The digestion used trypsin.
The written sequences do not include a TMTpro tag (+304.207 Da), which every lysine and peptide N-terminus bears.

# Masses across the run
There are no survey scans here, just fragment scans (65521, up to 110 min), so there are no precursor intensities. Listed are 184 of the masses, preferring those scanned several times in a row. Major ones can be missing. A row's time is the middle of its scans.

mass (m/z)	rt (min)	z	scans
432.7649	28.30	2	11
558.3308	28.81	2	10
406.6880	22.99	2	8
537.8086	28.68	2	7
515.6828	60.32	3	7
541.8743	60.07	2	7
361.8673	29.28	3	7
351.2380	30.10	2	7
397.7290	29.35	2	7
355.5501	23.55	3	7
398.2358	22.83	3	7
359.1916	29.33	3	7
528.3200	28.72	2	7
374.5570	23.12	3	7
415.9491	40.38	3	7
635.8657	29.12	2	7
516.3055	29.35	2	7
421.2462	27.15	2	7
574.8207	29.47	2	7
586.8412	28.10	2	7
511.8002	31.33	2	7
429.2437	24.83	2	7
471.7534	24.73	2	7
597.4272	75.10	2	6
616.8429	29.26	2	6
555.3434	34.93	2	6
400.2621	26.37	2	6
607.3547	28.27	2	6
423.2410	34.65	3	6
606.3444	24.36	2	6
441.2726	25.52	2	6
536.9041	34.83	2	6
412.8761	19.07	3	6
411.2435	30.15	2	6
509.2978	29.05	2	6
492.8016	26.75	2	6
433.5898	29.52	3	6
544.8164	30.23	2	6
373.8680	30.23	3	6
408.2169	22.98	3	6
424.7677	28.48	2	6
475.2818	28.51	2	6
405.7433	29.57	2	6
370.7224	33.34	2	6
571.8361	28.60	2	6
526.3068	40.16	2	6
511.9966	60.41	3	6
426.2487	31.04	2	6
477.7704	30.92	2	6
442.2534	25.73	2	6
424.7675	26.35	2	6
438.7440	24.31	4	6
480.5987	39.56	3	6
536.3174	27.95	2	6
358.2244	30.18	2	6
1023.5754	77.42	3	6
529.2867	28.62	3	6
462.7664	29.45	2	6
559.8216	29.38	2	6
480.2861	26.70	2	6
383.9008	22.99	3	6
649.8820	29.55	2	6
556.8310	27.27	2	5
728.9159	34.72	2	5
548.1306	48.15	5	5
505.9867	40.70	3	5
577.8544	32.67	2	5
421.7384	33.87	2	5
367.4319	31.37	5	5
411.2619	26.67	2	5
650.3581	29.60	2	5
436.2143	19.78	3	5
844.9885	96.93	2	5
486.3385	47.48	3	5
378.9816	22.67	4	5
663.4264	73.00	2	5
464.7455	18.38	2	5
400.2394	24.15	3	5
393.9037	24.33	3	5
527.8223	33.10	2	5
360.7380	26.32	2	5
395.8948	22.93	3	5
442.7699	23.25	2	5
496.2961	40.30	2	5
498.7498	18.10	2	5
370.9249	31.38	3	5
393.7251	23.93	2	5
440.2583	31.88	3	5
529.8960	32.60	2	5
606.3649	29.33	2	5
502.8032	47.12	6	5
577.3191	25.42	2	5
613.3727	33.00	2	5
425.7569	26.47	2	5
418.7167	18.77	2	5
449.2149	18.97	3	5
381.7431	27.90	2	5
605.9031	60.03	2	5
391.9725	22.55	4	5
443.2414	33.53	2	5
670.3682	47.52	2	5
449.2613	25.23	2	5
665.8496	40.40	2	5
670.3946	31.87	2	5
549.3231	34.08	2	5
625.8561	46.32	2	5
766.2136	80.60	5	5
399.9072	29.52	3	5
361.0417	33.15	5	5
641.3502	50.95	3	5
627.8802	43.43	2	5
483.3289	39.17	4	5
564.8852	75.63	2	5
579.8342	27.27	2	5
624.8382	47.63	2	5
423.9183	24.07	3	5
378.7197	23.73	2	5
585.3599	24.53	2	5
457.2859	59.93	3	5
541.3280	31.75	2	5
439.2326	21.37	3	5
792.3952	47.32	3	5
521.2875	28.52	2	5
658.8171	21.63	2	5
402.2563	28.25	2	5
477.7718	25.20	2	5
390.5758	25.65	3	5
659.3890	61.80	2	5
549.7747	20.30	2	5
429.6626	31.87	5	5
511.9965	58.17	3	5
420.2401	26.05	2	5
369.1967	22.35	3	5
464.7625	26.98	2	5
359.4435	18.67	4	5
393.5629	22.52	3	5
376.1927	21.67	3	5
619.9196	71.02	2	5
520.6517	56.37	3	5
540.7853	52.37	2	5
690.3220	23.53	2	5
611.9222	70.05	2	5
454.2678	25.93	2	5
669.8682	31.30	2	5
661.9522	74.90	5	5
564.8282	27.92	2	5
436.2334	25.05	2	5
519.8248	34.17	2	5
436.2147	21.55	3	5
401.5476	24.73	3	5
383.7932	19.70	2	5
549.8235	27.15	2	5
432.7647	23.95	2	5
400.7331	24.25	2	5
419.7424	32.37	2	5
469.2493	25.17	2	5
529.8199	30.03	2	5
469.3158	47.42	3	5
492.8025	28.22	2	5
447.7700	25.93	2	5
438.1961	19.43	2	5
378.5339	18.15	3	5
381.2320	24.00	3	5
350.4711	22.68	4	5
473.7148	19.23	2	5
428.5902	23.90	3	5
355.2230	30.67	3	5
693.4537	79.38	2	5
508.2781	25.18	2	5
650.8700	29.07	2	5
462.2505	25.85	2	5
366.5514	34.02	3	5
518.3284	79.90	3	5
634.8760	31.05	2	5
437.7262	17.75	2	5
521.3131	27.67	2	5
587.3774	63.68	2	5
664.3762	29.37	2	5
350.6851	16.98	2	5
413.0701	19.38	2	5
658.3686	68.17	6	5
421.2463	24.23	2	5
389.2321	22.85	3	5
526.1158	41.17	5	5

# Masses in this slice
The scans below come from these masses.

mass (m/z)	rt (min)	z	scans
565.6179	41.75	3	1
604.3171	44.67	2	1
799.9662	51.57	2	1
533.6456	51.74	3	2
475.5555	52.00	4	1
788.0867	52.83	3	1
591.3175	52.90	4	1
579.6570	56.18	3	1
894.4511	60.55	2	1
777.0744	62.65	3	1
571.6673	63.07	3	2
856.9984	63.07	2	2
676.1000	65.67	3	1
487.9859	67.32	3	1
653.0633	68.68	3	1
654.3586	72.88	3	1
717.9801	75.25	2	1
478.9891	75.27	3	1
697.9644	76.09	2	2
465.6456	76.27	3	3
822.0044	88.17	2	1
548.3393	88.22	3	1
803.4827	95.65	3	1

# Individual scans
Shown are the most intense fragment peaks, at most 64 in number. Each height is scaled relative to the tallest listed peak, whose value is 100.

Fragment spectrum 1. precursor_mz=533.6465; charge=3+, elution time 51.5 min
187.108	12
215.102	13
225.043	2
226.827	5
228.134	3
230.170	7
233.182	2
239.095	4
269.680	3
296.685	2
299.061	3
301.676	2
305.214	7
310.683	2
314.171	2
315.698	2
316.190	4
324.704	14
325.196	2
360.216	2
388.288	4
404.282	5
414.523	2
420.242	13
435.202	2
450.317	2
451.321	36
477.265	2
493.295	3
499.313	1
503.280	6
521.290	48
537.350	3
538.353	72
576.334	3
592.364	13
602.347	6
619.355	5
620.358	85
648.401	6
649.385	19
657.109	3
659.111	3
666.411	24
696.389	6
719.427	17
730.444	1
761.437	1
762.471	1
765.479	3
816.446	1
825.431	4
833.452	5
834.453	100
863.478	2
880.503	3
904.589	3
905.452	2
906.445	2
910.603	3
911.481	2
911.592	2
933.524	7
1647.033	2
Match: DTVVDVQSK
Match probability: 0.99
Interpreted peaks:
451.321 y1
538.353 y2
269.680 y2(2+)
666.411 y3
765.479 y4
880.503 y5
420.242 b1
521.290 b2
620.358 b3
719.427 b4
834.453 b5
933.524 b6
648.401 y3-H2O
649.385 y3-NH3
324.704 y3-H2O(2+)
325.196 y3-NH3(2+)
863.478 y5-NH3
503.280 b2-H2O
602.347 b3-H2O
816.446 b5-H2O
493.295 a2
592.364 a3
187.108 internal VD-CO
215.102 internal VD
228.134 internal VQ
314.171 internal VVD
305.214 intact tag

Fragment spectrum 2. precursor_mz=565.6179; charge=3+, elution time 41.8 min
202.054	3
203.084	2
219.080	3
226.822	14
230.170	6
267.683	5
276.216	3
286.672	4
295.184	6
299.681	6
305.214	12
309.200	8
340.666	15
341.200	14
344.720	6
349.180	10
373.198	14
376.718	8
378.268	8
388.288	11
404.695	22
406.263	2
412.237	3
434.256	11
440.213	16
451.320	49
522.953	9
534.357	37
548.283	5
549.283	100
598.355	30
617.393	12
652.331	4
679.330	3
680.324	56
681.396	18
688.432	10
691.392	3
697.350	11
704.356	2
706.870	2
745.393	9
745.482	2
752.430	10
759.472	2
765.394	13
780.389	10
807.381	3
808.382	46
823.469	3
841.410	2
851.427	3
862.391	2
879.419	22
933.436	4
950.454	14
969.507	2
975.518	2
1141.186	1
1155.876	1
Match: EDMQAAM(+15.99)M(+15.99)K
Match probability: 0.99
Interpreted peaks:
451.320 y1
598.355 y2
299.681 y2(2+)
745.393 y3
373.198 y3(2+)
434.256 b1
549.283 b2
680.324 b3
808.382 b4
879.419 b5
950.454 b6
534.357 y2-CH4SO
267.683 y2-CH4SO(2+)
681.396 y3-CH4SO
341.200 y3-CH4SO(2+)
752.430 y4-CH4SO
823.469 y5-CH4SO
862.391 b5-NH3
933.436 b6-NH3
406.263 a1
652.331 a3
780.389 a4
851.427 a5
219.080 internal AM(+15.99)
305.214 intact tag

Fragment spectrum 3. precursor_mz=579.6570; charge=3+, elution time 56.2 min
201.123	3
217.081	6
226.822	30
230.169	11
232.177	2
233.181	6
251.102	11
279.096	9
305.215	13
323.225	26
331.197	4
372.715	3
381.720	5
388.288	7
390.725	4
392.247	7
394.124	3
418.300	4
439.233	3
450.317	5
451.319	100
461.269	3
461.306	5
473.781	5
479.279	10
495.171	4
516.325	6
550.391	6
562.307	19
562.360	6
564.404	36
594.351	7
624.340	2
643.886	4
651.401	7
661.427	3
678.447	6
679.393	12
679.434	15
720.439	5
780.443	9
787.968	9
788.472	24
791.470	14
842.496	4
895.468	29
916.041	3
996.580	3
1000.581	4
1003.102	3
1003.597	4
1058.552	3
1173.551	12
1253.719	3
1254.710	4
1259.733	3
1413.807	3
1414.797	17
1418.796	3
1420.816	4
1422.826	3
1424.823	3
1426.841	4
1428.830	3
Match: SSTVTDYDIK
Match probability: 0.99
Interpreted peaks:
451.319 y1
564.404 y2
679.434 y3
842.496 y4
392.247 b1
479.279 b2
679.393 b4
780.443 b5
895.468 b6
1173.551 b8
661.427 y3-H2O
461.269 b2-H2O
651.401 a4
201.123 internal TV
217.081 internal TD
251.102 internal DY-CO
279.096 internal DY
394.124 internal DYD
495.171 internal TDYD
305.215 intact tag

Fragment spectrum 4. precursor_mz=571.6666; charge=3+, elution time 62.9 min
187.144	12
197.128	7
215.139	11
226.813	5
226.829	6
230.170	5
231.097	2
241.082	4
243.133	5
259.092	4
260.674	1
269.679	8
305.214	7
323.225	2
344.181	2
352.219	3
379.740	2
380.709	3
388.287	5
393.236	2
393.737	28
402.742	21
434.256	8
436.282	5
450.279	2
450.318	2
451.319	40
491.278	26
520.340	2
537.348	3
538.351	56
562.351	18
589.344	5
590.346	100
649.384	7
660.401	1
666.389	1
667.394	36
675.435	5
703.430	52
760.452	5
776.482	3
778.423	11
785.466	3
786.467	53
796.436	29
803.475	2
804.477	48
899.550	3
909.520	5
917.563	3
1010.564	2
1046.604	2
Match: EGVITIEESK
Match probability: 0.99
Interpreted peaks:
451.319 y1
538.351 y2
269.679 y2(2+)
667.394 y3
796.436 y4
909.520 y5
1010.564 y6
434.256 b1
491.278 b2
590.346 b3
703.430 b4
804.477 b5
917.563 b6
1046.604 b7
520.340 y2-H2O
260.674 y2-H2O(2+)
649.384 y3-H2O
778.423 y4-H2O
786.467 b5-H2O
899.550 b6-H2O
562.351 a3
675.435 a4
776.482 a5
187.144 internal IT-CO
197.128 internal IT-H2O
215.139 internal IT
231.097 internal EE-CO
241.082 internal EE-H2O
243.133 internal IE
259.092 internal EE
344.181 internal TIE
305.214 intact tag

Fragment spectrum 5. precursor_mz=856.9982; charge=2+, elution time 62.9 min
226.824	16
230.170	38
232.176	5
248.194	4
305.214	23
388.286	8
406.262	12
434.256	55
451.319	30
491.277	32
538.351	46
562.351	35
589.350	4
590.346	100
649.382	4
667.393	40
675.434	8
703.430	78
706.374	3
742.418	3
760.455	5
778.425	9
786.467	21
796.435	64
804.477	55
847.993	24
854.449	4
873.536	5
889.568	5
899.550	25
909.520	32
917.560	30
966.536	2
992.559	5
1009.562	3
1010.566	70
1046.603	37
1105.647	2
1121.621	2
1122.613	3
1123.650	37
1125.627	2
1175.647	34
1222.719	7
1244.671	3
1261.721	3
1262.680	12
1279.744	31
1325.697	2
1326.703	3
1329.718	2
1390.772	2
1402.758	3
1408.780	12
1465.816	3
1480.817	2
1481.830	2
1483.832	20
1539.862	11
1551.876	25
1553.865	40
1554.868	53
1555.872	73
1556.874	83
Same neutral mass as scan 4, at another charge and at about the same time. Shared peaks include scan 4's b6, b7, y1, y2, y3, y4, y5 and y6.
Match: EGVITIEESK
Match probability: 0.99
Interpreted peaks:
451.319 y1
538.351 y2
667.393 y3
796.435 y4
909.520 y5
1010.566 y6
1123.650 y7
1222.719 y8
1279.744 y9
434.256 b1
491.277 b2
590.346 b3
703.430 b4
804.477 b5
917.560 b6
1046.603 b7
1175.647 b8
1262.680 b9
649.382 y3-H2O
778.425 y4-H2O
992.559 y6-H2O
1105.647 y7-H2O
1261.721 y9-H2O
786.467 b5-H2O
899.550 b6-H2O
1244.671 b9-H2O
406.262 a1
562.351 a3
675.434 a4
889.568 a6
847.993 p-H2O(2+)
305.214 intact tag

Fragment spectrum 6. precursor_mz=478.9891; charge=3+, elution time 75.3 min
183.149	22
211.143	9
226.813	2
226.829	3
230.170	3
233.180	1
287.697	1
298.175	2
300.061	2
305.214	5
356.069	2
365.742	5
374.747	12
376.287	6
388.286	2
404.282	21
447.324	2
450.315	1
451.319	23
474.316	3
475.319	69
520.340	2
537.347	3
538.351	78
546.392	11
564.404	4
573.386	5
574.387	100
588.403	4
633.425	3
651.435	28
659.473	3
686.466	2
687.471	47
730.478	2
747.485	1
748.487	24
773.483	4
Match: VAVLPLSK
Match probability: 0.99
Interpreted peaks:
451.319 y1
538.351 y2
651.435 y3
748.487 y4
374.747 y4(2+)
404.282 b1
475.319 b2
574.387 b3
687.471 b4
520.340 y2-H2O
633.425 y3-H2O
730.478 y4-H2O
365.742 y4-H2O(2+)
376.287 a1
447.324 a2
546.392 a3
659.473 a4
183.149 internal LP-CO
211.143 internal LP
298.175 internal PLS
305.214 intact tag

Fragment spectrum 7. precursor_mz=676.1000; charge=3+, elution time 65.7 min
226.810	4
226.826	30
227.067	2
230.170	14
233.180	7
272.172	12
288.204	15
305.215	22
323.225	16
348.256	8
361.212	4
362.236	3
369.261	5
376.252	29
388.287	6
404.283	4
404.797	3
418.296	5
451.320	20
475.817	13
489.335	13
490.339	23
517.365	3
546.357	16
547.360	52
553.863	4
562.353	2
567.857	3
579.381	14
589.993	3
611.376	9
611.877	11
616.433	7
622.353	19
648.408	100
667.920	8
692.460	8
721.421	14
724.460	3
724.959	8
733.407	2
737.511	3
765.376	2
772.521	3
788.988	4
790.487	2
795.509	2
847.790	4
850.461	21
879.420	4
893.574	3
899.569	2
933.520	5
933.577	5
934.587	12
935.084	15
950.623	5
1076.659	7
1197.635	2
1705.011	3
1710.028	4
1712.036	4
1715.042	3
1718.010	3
Match: KVNPSSLLQK
Match probability: 0.99
Interpreted peaks:
451.320 y1
579.381 y2
692.460 y3
1076.659 y7
737.511 b1
369.261 b1(2+)
950.623 b3
475.817 b3(2+)
567.857 b5(2+)
611.376 b6(2+)
667.920 b7(2+)
724.460 b8(2+)
562.353 y2-NH3
305.215 intact tag
611.877 b6(2+) isotope

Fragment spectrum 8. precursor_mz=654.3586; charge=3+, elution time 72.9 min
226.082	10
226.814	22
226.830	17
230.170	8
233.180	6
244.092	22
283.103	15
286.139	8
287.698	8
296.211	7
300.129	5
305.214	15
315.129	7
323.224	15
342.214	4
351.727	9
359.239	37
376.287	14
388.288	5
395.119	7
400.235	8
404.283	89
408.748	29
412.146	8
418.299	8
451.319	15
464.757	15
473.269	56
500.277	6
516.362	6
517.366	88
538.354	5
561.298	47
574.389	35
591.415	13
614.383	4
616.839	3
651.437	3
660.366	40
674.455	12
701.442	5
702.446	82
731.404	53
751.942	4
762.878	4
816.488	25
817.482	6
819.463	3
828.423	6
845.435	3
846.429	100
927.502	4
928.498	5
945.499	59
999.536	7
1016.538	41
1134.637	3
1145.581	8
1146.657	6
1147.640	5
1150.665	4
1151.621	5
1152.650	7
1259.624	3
Match: VIGQNEAVDAVSN(+0.98)AIR
Match probability: 0.99
Interpreted peaks:
359.239 y3
561.298 y5
660.366 y6
731.404 y7
846.429 y8
945.499 y9
1016.538 y10
1145.581 y11
1259.624 y12
404.283 b1
517.366 b2
574.389 b3
702.446 b4
816.488 b5
342.214 y3-NH3
828.423 y8-H2O
928.498 b6-NH3
999.536 b7-NH3
376.287 a1
674.455 a4
226.082 internal NE-H2O
244.092 internal NE
286.139 internal AVD
300.129 internal GQN
315.129 internal NEA
305.214 intact tag

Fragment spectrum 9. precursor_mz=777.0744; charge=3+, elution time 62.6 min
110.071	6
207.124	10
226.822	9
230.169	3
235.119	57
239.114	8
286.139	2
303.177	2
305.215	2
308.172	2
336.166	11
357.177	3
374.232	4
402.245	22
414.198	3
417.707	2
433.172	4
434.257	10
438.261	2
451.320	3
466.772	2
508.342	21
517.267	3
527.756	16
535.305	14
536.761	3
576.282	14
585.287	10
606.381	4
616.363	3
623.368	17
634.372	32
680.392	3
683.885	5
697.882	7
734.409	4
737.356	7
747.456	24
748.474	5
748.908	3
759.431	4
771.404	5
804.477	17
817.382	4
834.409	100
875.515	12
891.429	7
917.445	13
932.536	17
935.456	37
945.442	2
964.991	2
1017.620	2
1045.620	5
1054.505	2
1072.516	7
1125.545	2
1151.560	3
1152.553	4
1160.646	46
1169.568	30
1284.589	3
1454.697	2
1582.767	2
Match: ETVLGAGLDPHTPGYDVQR
Match probability: 0.99
Interpreted peaks:
303.177 y2
402.245 y3
517.267 y4
737.356 y6
834.409 y7
417.707 y7(2+)
935.456 y8
1072.516 y9
536.761 y9(2+)
1169.568 y10
585.287 y10(2+)
1284.589 y11
1454.697 y13
1582.767 y15
434.257 b1
535.305 b2
634.372 b3
747.456 b4
804.477 b5
875.515 b6
932.536 b7
1045.620 b8
1160.646 b9
697.882 b11(2+)
817.382 y7-NH3
917.445 y8-H2O
1054.505 y9-H2O
527.756 y9-H2O(2+)
1151.560 y10-H2O
576.282 y10-H2O(2+)
616.363 b3-H2O
606.381 a3
1017.620 a8
771.404 p-NH3(3+)
207.124 internal PH-CO
235.119 internal PH
239.114 internal HT
286.139 internal GLD
336.166 internal PHT
357.177 internal AGLD
433.172 internal PGYD
110.071 immonium H
305.215 intact tag

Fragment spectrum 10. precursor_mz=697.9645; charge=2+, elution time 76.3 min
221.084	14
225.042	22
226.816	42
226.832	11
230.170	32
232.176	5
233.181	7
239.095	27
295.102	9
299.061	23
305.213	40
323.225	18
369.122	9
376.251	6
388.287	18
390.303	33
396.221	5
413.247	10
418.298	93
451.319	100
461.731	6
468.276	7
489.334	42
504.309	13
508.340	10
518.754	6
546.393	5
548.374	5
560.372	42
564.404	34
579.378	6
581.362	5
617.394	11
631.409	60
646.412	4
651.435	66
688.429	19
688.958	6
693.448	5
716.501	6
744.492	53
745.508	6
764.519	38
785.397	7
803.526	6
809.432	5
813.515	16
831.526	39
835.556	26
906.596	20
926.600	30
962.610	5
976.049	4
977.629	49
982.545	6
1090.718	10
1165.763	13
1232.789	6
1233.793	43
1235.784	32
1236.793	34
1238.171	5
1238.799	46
Match: IAAALSIK
Match probability: 0.99
Interpreted peaks:
451.319 y1
564.404 y2
651.435 y3
764.519 y4
835.556 y5
906.596 y6
977.629 y7
418.298 b1
489.334 b2
560.372 b3
631.409 b4
744.492 b5
831.526 b6
546.393 y2-H2O
813.515 b6-H2O
926.600 b7-H2O
390.303 a1
716.501 a5
803.526 a6
688.958 p-H2O(2+)
305.213 intact tag

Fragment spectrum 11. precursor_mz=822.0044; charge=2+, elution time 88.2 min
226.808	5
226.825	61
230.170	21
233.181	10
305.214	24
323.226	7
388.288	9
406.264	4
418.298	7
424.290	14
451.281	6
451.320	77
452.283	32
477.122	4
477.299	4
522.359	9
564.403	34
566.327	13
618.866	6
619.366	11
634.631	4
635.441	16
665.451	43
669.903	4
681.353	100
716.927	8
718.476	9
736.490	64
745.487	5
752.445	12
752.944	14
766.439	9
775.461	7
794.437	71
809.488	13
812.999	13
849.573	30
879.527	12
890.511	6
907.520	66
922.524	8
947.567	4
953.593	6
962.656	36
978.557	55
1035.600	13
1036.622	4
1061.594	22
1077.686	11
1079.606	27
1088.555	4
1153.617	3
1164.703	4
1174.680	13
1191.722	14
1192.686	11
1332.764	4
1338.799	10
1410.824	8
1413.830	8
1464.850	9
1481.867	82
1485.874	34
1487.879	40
Match: FNDLLATLK
Match probability: 0.99
Interpreted peaks:
451.320 y1
564.403 y2
665.451 y3
736.490 y4
849.573 y5
962.656 y6
1077.686 y7
1191.722 y8
452.283 b1
566.327 b2
681.353 b3
794.437 b4
907.520 b5
978.557 b6
1079.606 b7
1192.686 b8
718.476 y4-H2O
1061.594 b7-H2O
1174.680 b8-H2O
424.290 a1
766.439 a4
879.527 a5
1164.703 a8
812.999 p-H2O(2+)
305.214 intact tag

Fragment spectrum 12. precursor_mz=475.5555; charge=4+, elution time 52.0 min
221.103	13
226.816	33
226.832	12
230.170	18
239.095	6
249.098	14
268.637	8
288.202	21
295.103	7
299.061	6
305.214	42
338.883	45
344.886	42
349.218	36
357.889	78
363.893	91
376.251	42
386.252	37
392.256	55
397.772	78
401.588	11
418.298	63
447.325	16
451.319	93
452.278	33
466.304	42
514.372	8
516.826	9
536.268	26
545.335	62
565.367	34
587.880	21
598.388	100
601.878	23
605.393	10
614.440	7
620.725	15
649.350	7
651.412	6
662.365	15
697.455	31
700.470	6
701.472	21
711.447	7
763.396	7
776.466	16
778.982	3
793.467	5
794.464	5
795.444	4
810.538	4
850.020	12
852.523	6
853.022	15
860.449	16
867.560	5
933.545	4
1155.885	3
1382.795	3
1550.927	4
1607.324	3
Match: GKHTGIVFK
Match probability: 0.95
Interpreted peaks:
451.319 y1
598.388 y2
697.455 y3
810.538 y4
867.560 y5
397.772 b2(2+)
466.304 b3(2+)
516.826 b4(2+)
344.886 b4(3+)
545.335 b5(2+)
363.893 b5(3+)
601.878 b6(2+)
401.588 b6(3+)
651.412 b7(2+)
305.214 intact tag
Apparently also in the isolation window: FLPNLHSHR/3 at m/z 475.61, with y4 536.268, b2 565.367, y5 649.350, y6 763.396, b4 776.466, y7 860.449

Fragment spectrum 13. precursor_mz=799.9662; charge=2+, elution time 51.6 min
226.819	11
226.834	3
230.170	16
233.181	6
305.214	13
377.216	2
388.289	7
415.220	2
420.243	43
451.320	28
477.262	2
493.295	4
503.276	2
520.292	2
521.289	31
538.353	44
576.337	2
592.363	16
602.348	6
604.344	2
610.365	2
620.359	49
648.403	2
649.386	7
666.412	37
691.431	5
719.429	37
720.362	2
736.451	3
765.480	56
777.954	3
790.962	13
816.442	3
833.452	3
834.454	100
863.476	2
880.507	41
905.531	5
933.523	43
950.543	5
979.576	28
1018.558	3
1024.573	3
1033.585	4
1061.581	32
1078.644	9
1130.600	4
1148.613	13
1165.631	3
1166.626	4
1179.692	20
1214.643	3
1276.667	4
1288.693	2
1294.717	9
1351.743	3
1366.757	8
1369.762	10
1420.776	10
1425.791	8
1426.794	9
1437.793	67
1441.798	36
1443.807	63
Same neutral mass as scan 1, at another charge and at about the same time. The peaks in common include that scan's b4, b5, b6, y1, y2, y3, y4 and y5.
Match: DTVVDVQSK
Match probability: 0.99
Interpreted peaks:
451.320 y1
538.353 y2
666.412 y3
765.480 y4
880.507 y5
979.576 y6
1078.644 y7
1179.692 y8
420.243 b1
521.289 b2
620.359 b3
719.429 b4
834.454 b5
933.523 b6
1061.581 b7
1148.613 b8
648.403 y3-H2O
649.386 y3-NH3
863.476 y5-NH3
503.276 b2-H2O
602.348 b3-H2O
816.442 b5-H2O
1130.600 b8-H2O
493.295 a2
592.363 a3
691.431 a4
905.531 a6
1033.585 a7
790.962 p-H2O(2+)
415.220 internal TVVD
305.214 intact tag

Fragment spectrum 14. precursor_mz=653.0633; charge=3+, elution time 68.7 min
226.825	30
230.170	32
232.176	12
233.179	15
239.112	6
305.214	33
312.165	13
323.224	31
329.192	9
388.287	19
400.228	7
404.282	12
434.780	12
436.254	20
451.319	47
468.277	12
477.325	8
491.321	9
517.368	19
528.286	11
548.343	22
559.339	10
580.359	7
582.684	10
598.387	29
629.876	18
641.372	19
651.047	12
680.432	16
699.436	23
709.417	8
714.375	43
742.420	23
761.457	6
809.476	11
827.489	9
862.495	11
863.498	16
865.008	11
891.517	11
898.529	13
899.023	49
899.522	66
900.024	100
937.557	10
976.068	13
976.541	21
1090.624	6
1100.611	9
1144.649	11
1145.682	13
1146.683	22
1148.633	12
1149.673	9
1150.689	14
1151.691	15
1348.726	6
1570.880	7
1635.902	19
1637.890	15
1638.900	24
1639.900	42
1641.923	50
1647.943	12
Match: MKLNYTFK
Match probability: 0.50
Other candidates: MKINYTFK, probability 0.50
Interpreted peaks (first sequence):
451.319 y1
598.387 y2
699.436 y3
862.495 y4
976.541 y5
761.457 y7(2+)
436.254 b1
434.780 b2(2+)
491.321 b3(2+)
548.343 b4(2+)
629.876 b5(2+)
305.214 intact tag

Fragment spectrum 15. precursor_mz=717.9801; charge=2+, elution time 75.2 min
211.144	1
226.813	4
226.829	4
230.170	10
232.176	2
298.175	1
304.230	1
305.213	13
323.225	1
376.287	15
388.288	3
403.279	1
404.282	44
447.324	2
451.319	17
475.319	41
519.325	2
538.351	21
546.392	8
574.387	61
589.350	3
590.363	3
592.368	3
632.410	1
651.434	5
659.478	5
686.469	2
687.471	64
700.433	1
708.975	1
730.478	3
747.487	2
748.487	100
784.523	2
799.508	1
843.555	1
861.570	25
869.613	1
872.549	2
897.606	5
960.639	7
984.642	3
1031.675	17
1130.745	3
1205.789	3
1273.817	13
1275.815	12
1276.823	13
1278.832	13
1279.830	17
The same neutral mass as scan 6, at another charge and at about the same time. Recurring here: that scan's b1, b2, b3, b4, y1, y2, y3 and y4.
Match: VAVLPLSK
Match probability: 0.99
Interpreted peaks:
451.319 y1
538.351 y2
651.434 y3
748.487 y4
861.570 y5
960.639 y6
1031.675 y7
404.282 b1
475.319 b2
574.387 b3
687.471 b4
784.523 b5
897.606 b6
984.642 b7
730.478 y4-H2O
843.555 y5-H2O
376.287 a1
447.324 a2
546.392 a3
659.478 a4
869.613 a6
708.975 p-H2O(2+)
211.144 internal LP
298.175 internal PLS
305.213 intact tag

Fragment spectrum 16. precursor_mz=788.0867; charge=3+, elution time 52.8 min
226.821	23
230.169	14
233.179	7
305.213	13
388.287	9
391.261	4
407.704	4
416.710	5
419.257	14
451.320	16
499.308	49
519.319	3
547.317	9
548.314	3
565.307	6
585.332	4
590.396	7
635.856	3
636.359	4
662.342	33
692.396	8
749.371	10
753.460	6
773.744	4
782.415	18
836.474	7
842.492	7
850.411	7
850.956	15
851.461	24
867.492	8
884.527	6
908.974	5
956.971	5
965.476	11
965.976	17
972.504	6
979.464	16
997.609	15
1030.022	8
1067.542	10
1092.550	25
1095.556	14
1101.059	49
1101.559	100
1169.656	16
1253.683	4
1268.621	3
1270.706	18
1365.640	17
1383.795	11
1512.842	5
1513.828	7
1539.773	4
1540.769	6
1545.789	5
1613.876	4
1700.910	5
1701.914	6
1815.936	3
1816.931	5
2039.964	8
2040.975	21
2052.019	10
Match: NQDSTELTGDINYRK
Match probability: 0.99
Interpreted peaks:
451.320 y1
884.527 y4
997.609 y5
499.308 y5(2+)
1169.656 y7
585.332 y7(2+)
1270.706 y8
635.856 y8(2+)
1383.795 y9
692.396 y9(2+)
1512.842 y10
1613.876 y11
1700.910 y12
850.956 y12(2+)
1815.936 y13
972.504 y14(2+)
419.257 b1
547.317 b2
662.342 b3
749.371 b4
979.464 b6
1092.550 b7
1365.640 b10
590.396 y2-NH3
753.460 y3-NH3
867.492 y4-NH3
548.314 y6-NH3(2+)
1253.683 y8-NH3
391.261 a1
519.319 a2
782.415 p-NH3(3+)
305.213 intact tag
636.359 y8(2+) isotope
851.461 y12(2+) isotope
1701.914 y12 isotope
1816.931 y13 isotope

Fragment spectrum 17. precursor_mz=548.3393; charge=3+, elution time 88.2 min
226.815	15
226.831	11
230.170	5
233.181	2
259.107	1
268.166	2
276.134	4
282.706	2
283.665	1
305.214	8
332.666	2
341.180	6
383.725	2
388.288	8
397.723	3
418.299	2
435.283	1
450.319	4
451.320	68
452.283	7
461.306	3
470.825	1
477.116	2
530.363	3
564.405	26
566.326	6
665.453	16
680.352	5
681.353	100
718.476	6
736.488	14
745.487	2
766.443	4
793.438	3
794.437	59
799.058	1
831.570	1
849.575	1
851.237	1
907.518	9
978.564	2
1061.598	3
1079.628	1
Same neutral mass as scan 11, at another charge and at about the same time. The peaks in common include that scan's b4, b5, b6, y1, y2, y3, y4 and y5.
Match: FNDLLATLK
Match probability: 0.99
Interpreted peaks:
451.320 y1
564.405 y2
282.706 y2(2+)
665.453 y3
736.488 y4
849.575 y5
452.283 b1
566.326 b2
681.353 b3
794.437 b4
907.518 b5
978.564 b6
718.476 y4-H2O
831.570 y5-H2O
1061.598 b7-H2O
766.443 a4
305.214 intact tag

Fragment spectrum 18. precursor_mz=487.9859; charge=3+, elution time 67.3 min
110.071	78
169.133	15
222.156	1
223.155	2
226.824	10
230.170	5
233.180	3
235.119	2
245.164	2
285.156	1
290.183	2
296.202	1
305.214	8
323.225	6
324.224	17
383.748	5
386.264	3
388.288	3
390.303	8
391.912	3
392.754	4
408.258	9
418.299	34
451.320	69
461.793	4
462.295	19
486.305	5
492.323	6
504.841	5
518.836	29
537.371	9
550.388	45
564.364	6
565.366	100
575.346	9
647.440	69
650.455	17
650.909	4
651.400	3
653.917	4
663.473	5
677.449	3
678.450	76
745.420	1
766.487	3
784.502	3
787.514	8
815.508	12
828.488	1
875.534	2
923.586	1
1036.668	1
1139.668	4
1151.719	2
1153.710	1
Match: LFIHPVK
Match probability: 0.99
Interpreted peaks:
451.320 y1
550.388 y2
647.440 y3
324.224 y3(2+)
784.502 y4
392.754 y4(2+)
418.299 b1
565.366 b2
678.450 b3
815.508 b4
408.258 b4(2+)
766.487 y4-H2O
390.303 a1
537.371 a2
650.455 a3
787.514 a4
235.119 internal HP
110.071 immonium H
305.214 intact tag

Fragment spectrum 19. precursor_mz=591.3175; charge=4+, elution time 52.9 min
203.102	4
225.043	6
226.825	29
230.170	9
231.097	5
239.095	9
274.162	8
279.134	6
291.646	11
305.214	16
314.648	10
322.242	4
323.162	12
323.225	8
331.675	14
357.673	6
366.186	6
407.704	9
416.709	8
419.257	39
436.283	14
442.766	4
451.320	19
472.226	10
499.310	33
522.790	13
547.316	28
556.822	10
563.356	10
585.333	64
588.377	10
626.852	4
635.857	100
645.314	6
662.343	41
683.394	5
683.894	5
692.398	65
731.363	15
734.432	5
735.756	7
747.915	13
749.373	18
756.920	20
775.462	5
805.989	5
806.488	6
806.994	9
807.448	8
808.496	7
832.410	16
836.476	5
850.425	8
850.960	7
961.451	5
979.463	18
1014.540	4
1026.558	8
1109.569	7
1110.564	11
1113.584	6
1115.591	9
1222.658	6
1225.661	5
The same neutral mass as scan 16, in a different charge state and at about the same time. Recurring here: that scan's b4, b6, y1, y5(2+), y7(2+), y8(2+), y9(2+) and y12(2+).
Match: NQDSTELTGDINYRK
Match probability: 0.99
Interpreted peaks:
451.320 y1
442.766 y4(2+)
499.310 y5(2+)
556.822 y6(2+)
585.333 y7(2+)
635.857 y8(2+)
692.398 y9(2+)
756.920 y10(2+)
807.448 y11(2+)
850.960 y12(2+)
419.257 b1
547.316 b2
662.343 b3
749.373 b4
850.425 b5
979.463 b6
626.852 y8-H2O(2+)
683.394 y9-H2O(2+)
747.915 y10-H2O(2+)
645.314 b3-NH3
731.363 b4-H2O
832.410 b5-H2O
961.451 b6-H2O
203.102 internal TE-CO
231.097 internal TE
305.214 intact tag
683.894 y9-H2O(2+) isotope

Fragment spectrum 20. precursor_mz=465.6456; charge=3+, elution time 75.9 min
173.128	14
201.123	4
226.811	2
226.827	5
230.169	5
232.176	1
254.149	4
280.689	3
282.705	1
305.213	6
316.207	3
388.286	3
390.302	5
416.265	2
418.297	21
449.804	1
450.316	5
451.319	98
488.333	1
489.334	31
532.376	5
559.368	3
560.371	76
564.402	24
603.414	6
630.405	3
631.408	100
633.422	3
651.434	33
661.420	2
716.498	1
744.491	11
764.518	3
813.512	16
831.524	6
Same neutral mass as scan 10, at another charge and at about the same time. The peaks in common include that scan's b3, b4, b5, b6, y1, y2, y3 and y4.
Match: IAAALSIK
Match probability: 0.99
Interpreted peaks:
451.319 y1
564.402 y2
282.705 y2(2+)
651.434 y3
764.518 y4
418.297 b1
489.334 b2
560.371 b3
631.408 b4
744.491 b5
831.524 b6
633.422 y3-H2O
813.512 b6-H2O
390.302 a1
532.376 a3
603.414 a4
716.498 a5
173.128 internal LS-CO
201.123 internal LS
305.213 intact tag

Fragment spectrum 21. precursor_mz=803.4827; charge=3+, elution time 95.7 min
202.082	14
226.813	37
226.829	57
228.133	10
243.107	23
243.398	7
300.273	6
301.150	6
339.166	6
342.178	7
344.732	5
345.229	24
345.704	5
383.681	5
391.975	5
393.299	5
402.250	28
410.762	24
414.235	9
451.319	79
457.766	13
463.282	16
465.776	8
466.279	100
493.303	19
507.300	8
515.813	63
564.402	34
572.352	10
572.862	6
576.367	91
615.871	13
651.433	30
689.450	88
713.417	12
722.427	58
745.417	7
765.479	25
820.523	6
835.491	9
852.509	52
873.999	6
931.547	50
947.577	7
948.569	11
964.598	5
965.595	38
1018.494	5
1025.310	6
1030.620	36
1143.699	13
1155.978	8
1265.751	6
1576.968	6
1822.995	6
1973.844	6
Match: SALINQVLSNVLSNSIK
Match probability: 0.99
Interpreted peaks:
451.319 y1
564.402 y2
651.433 y3
765.479 y4
852.509 y5
965.595 y6
463.282 b2
576.367 b3
689.450 b4
931.547 b6
1030.620 b7
1143.699 b8
835.491 y5-NH3
947.577 y6-H2O
948.569 y6-NH3
202.082 internal SN
228.133 internal IN
243.107 internal NQ
301.150 internal SNV
342.178 internal NQV
414.235 internal VLSN

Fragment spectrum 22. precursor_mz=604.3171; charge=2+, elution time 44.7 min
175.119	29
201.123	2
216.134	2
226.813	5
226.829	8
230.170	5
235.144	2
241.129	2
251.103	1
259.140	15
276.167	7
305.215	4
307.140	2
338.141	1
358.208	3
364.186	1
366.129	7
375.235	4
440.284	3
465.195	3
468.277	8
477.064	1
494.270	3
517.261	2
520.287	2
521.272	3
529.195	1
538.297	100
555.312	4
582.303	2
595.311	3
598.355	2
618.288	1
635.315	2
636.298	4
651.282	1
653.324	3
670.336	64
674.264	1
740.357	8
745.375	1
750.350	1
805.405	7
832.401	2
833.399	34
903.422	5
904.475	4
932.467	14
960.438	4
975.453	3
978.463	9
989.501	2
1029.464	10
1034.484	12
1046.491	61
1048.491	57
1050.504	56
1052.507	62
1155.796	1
Match: YSDYVTR
Match probability: 0.99
Interpreted peaks:
175.119 y1
276.167 y2
375.235 y3
538.297 y4
653.324 y5
740.357 y6
468.277 b1
555.312 b2
670.336 b3
833.399 b4
932.467 b5
259.140 y2-NH3
358.208 y3-NH3
520.287 y4-H2O
521.272 y4-NH3
635.315 y5-H2O
636.298 y5-NH3
440.284 a1
805.405 a4
904.475 a5
595.311 p-H2O(2+)
201.123 internal VT
364.186 internal YVT
366.129 internal SDY
465.195 internal SDYV
305.215 intact tag

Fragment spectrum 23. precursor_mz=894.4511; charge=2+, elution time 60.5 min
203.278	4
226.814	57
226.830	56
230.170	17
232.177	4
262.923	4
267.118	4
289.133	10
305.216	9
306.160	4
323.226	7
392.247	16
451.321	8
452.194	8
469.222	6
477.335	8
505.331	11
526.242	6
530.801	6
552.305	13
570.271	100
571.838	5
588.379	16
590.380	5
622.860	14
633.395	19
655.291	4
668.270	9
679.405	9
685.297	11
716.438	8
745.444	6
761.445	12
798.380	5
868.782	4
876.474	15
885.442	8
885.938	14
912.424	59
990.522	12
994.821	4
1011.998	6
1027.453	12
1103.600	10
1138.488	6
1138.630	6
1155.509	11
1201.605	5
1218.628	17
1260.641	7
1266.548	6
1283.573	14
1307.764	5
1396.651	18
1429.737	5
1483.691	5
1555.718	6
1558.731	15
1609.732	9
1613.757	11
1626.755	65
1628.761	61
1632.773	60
Match: SLQQDNLDTYMR
Match probability: 0.99
Interpreted peaks:
306.160 y2
469.222 y3
570.271 y4
685.297 y5
798.380 y6
912.424 y7
1027.453 y8
1155.509 y9
1283.573 y10
1396.651 y11
392.247 b1
505.331 b2
633.395 b3
761.445 b4
876.474 b5
990.522 b6
1103.600 b7
1218.628 b8
289.133 y2-NH3
452.194 y3-NH3
668.270 y5-NH3
1138.488 y9-NH3
1266.548 y10-NH3
1201.605 b8-NH3
477.335 a2
885.442 p-H2O(2+)
885.938 p-NH3(2+)
305.216 intact tag

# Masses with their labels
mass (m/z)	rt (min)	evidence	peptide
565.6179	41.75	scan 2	EDMQAAM(+15.99)M(+15.99)K
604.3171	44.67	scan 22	YSDYVTR
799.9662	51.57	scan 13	DTVVDVQSK
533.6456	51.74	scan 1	DTVVDVQSK
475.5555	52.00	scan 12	GKHTGIVFK
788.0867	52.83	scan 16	NQDSTELTGDINYRK
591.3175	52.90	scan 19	NQDSTELTGDINYRK
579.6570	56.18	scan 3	SSTVTDYDIK
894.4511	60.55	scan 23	SLQQDNLDTYMR
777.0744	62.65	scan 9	ETVLGAGLDPHTPGYDVQR
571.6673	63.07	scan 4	EGVITIEESK
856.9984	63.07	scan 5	EGVITIEESK
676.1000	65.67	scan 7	KVNPSSLLQK
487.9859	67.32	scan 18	LFIHPVK
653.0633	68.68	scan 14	MKLNYTFK (I or L uncertain)
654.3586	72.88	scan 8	VIGQNEAVDAVSN(+0.98)AIR
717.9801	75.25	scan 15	VAVLPLSK
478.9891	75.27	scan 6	VAVLPLSK
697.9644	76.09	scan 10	IAAALSIK
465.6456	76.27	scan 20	IAAALSIK
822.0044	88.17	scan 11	FNDLLATLK
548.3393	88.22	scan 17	FNDLLATLK
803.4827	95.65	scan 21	SALINQVLSNVLSNSIK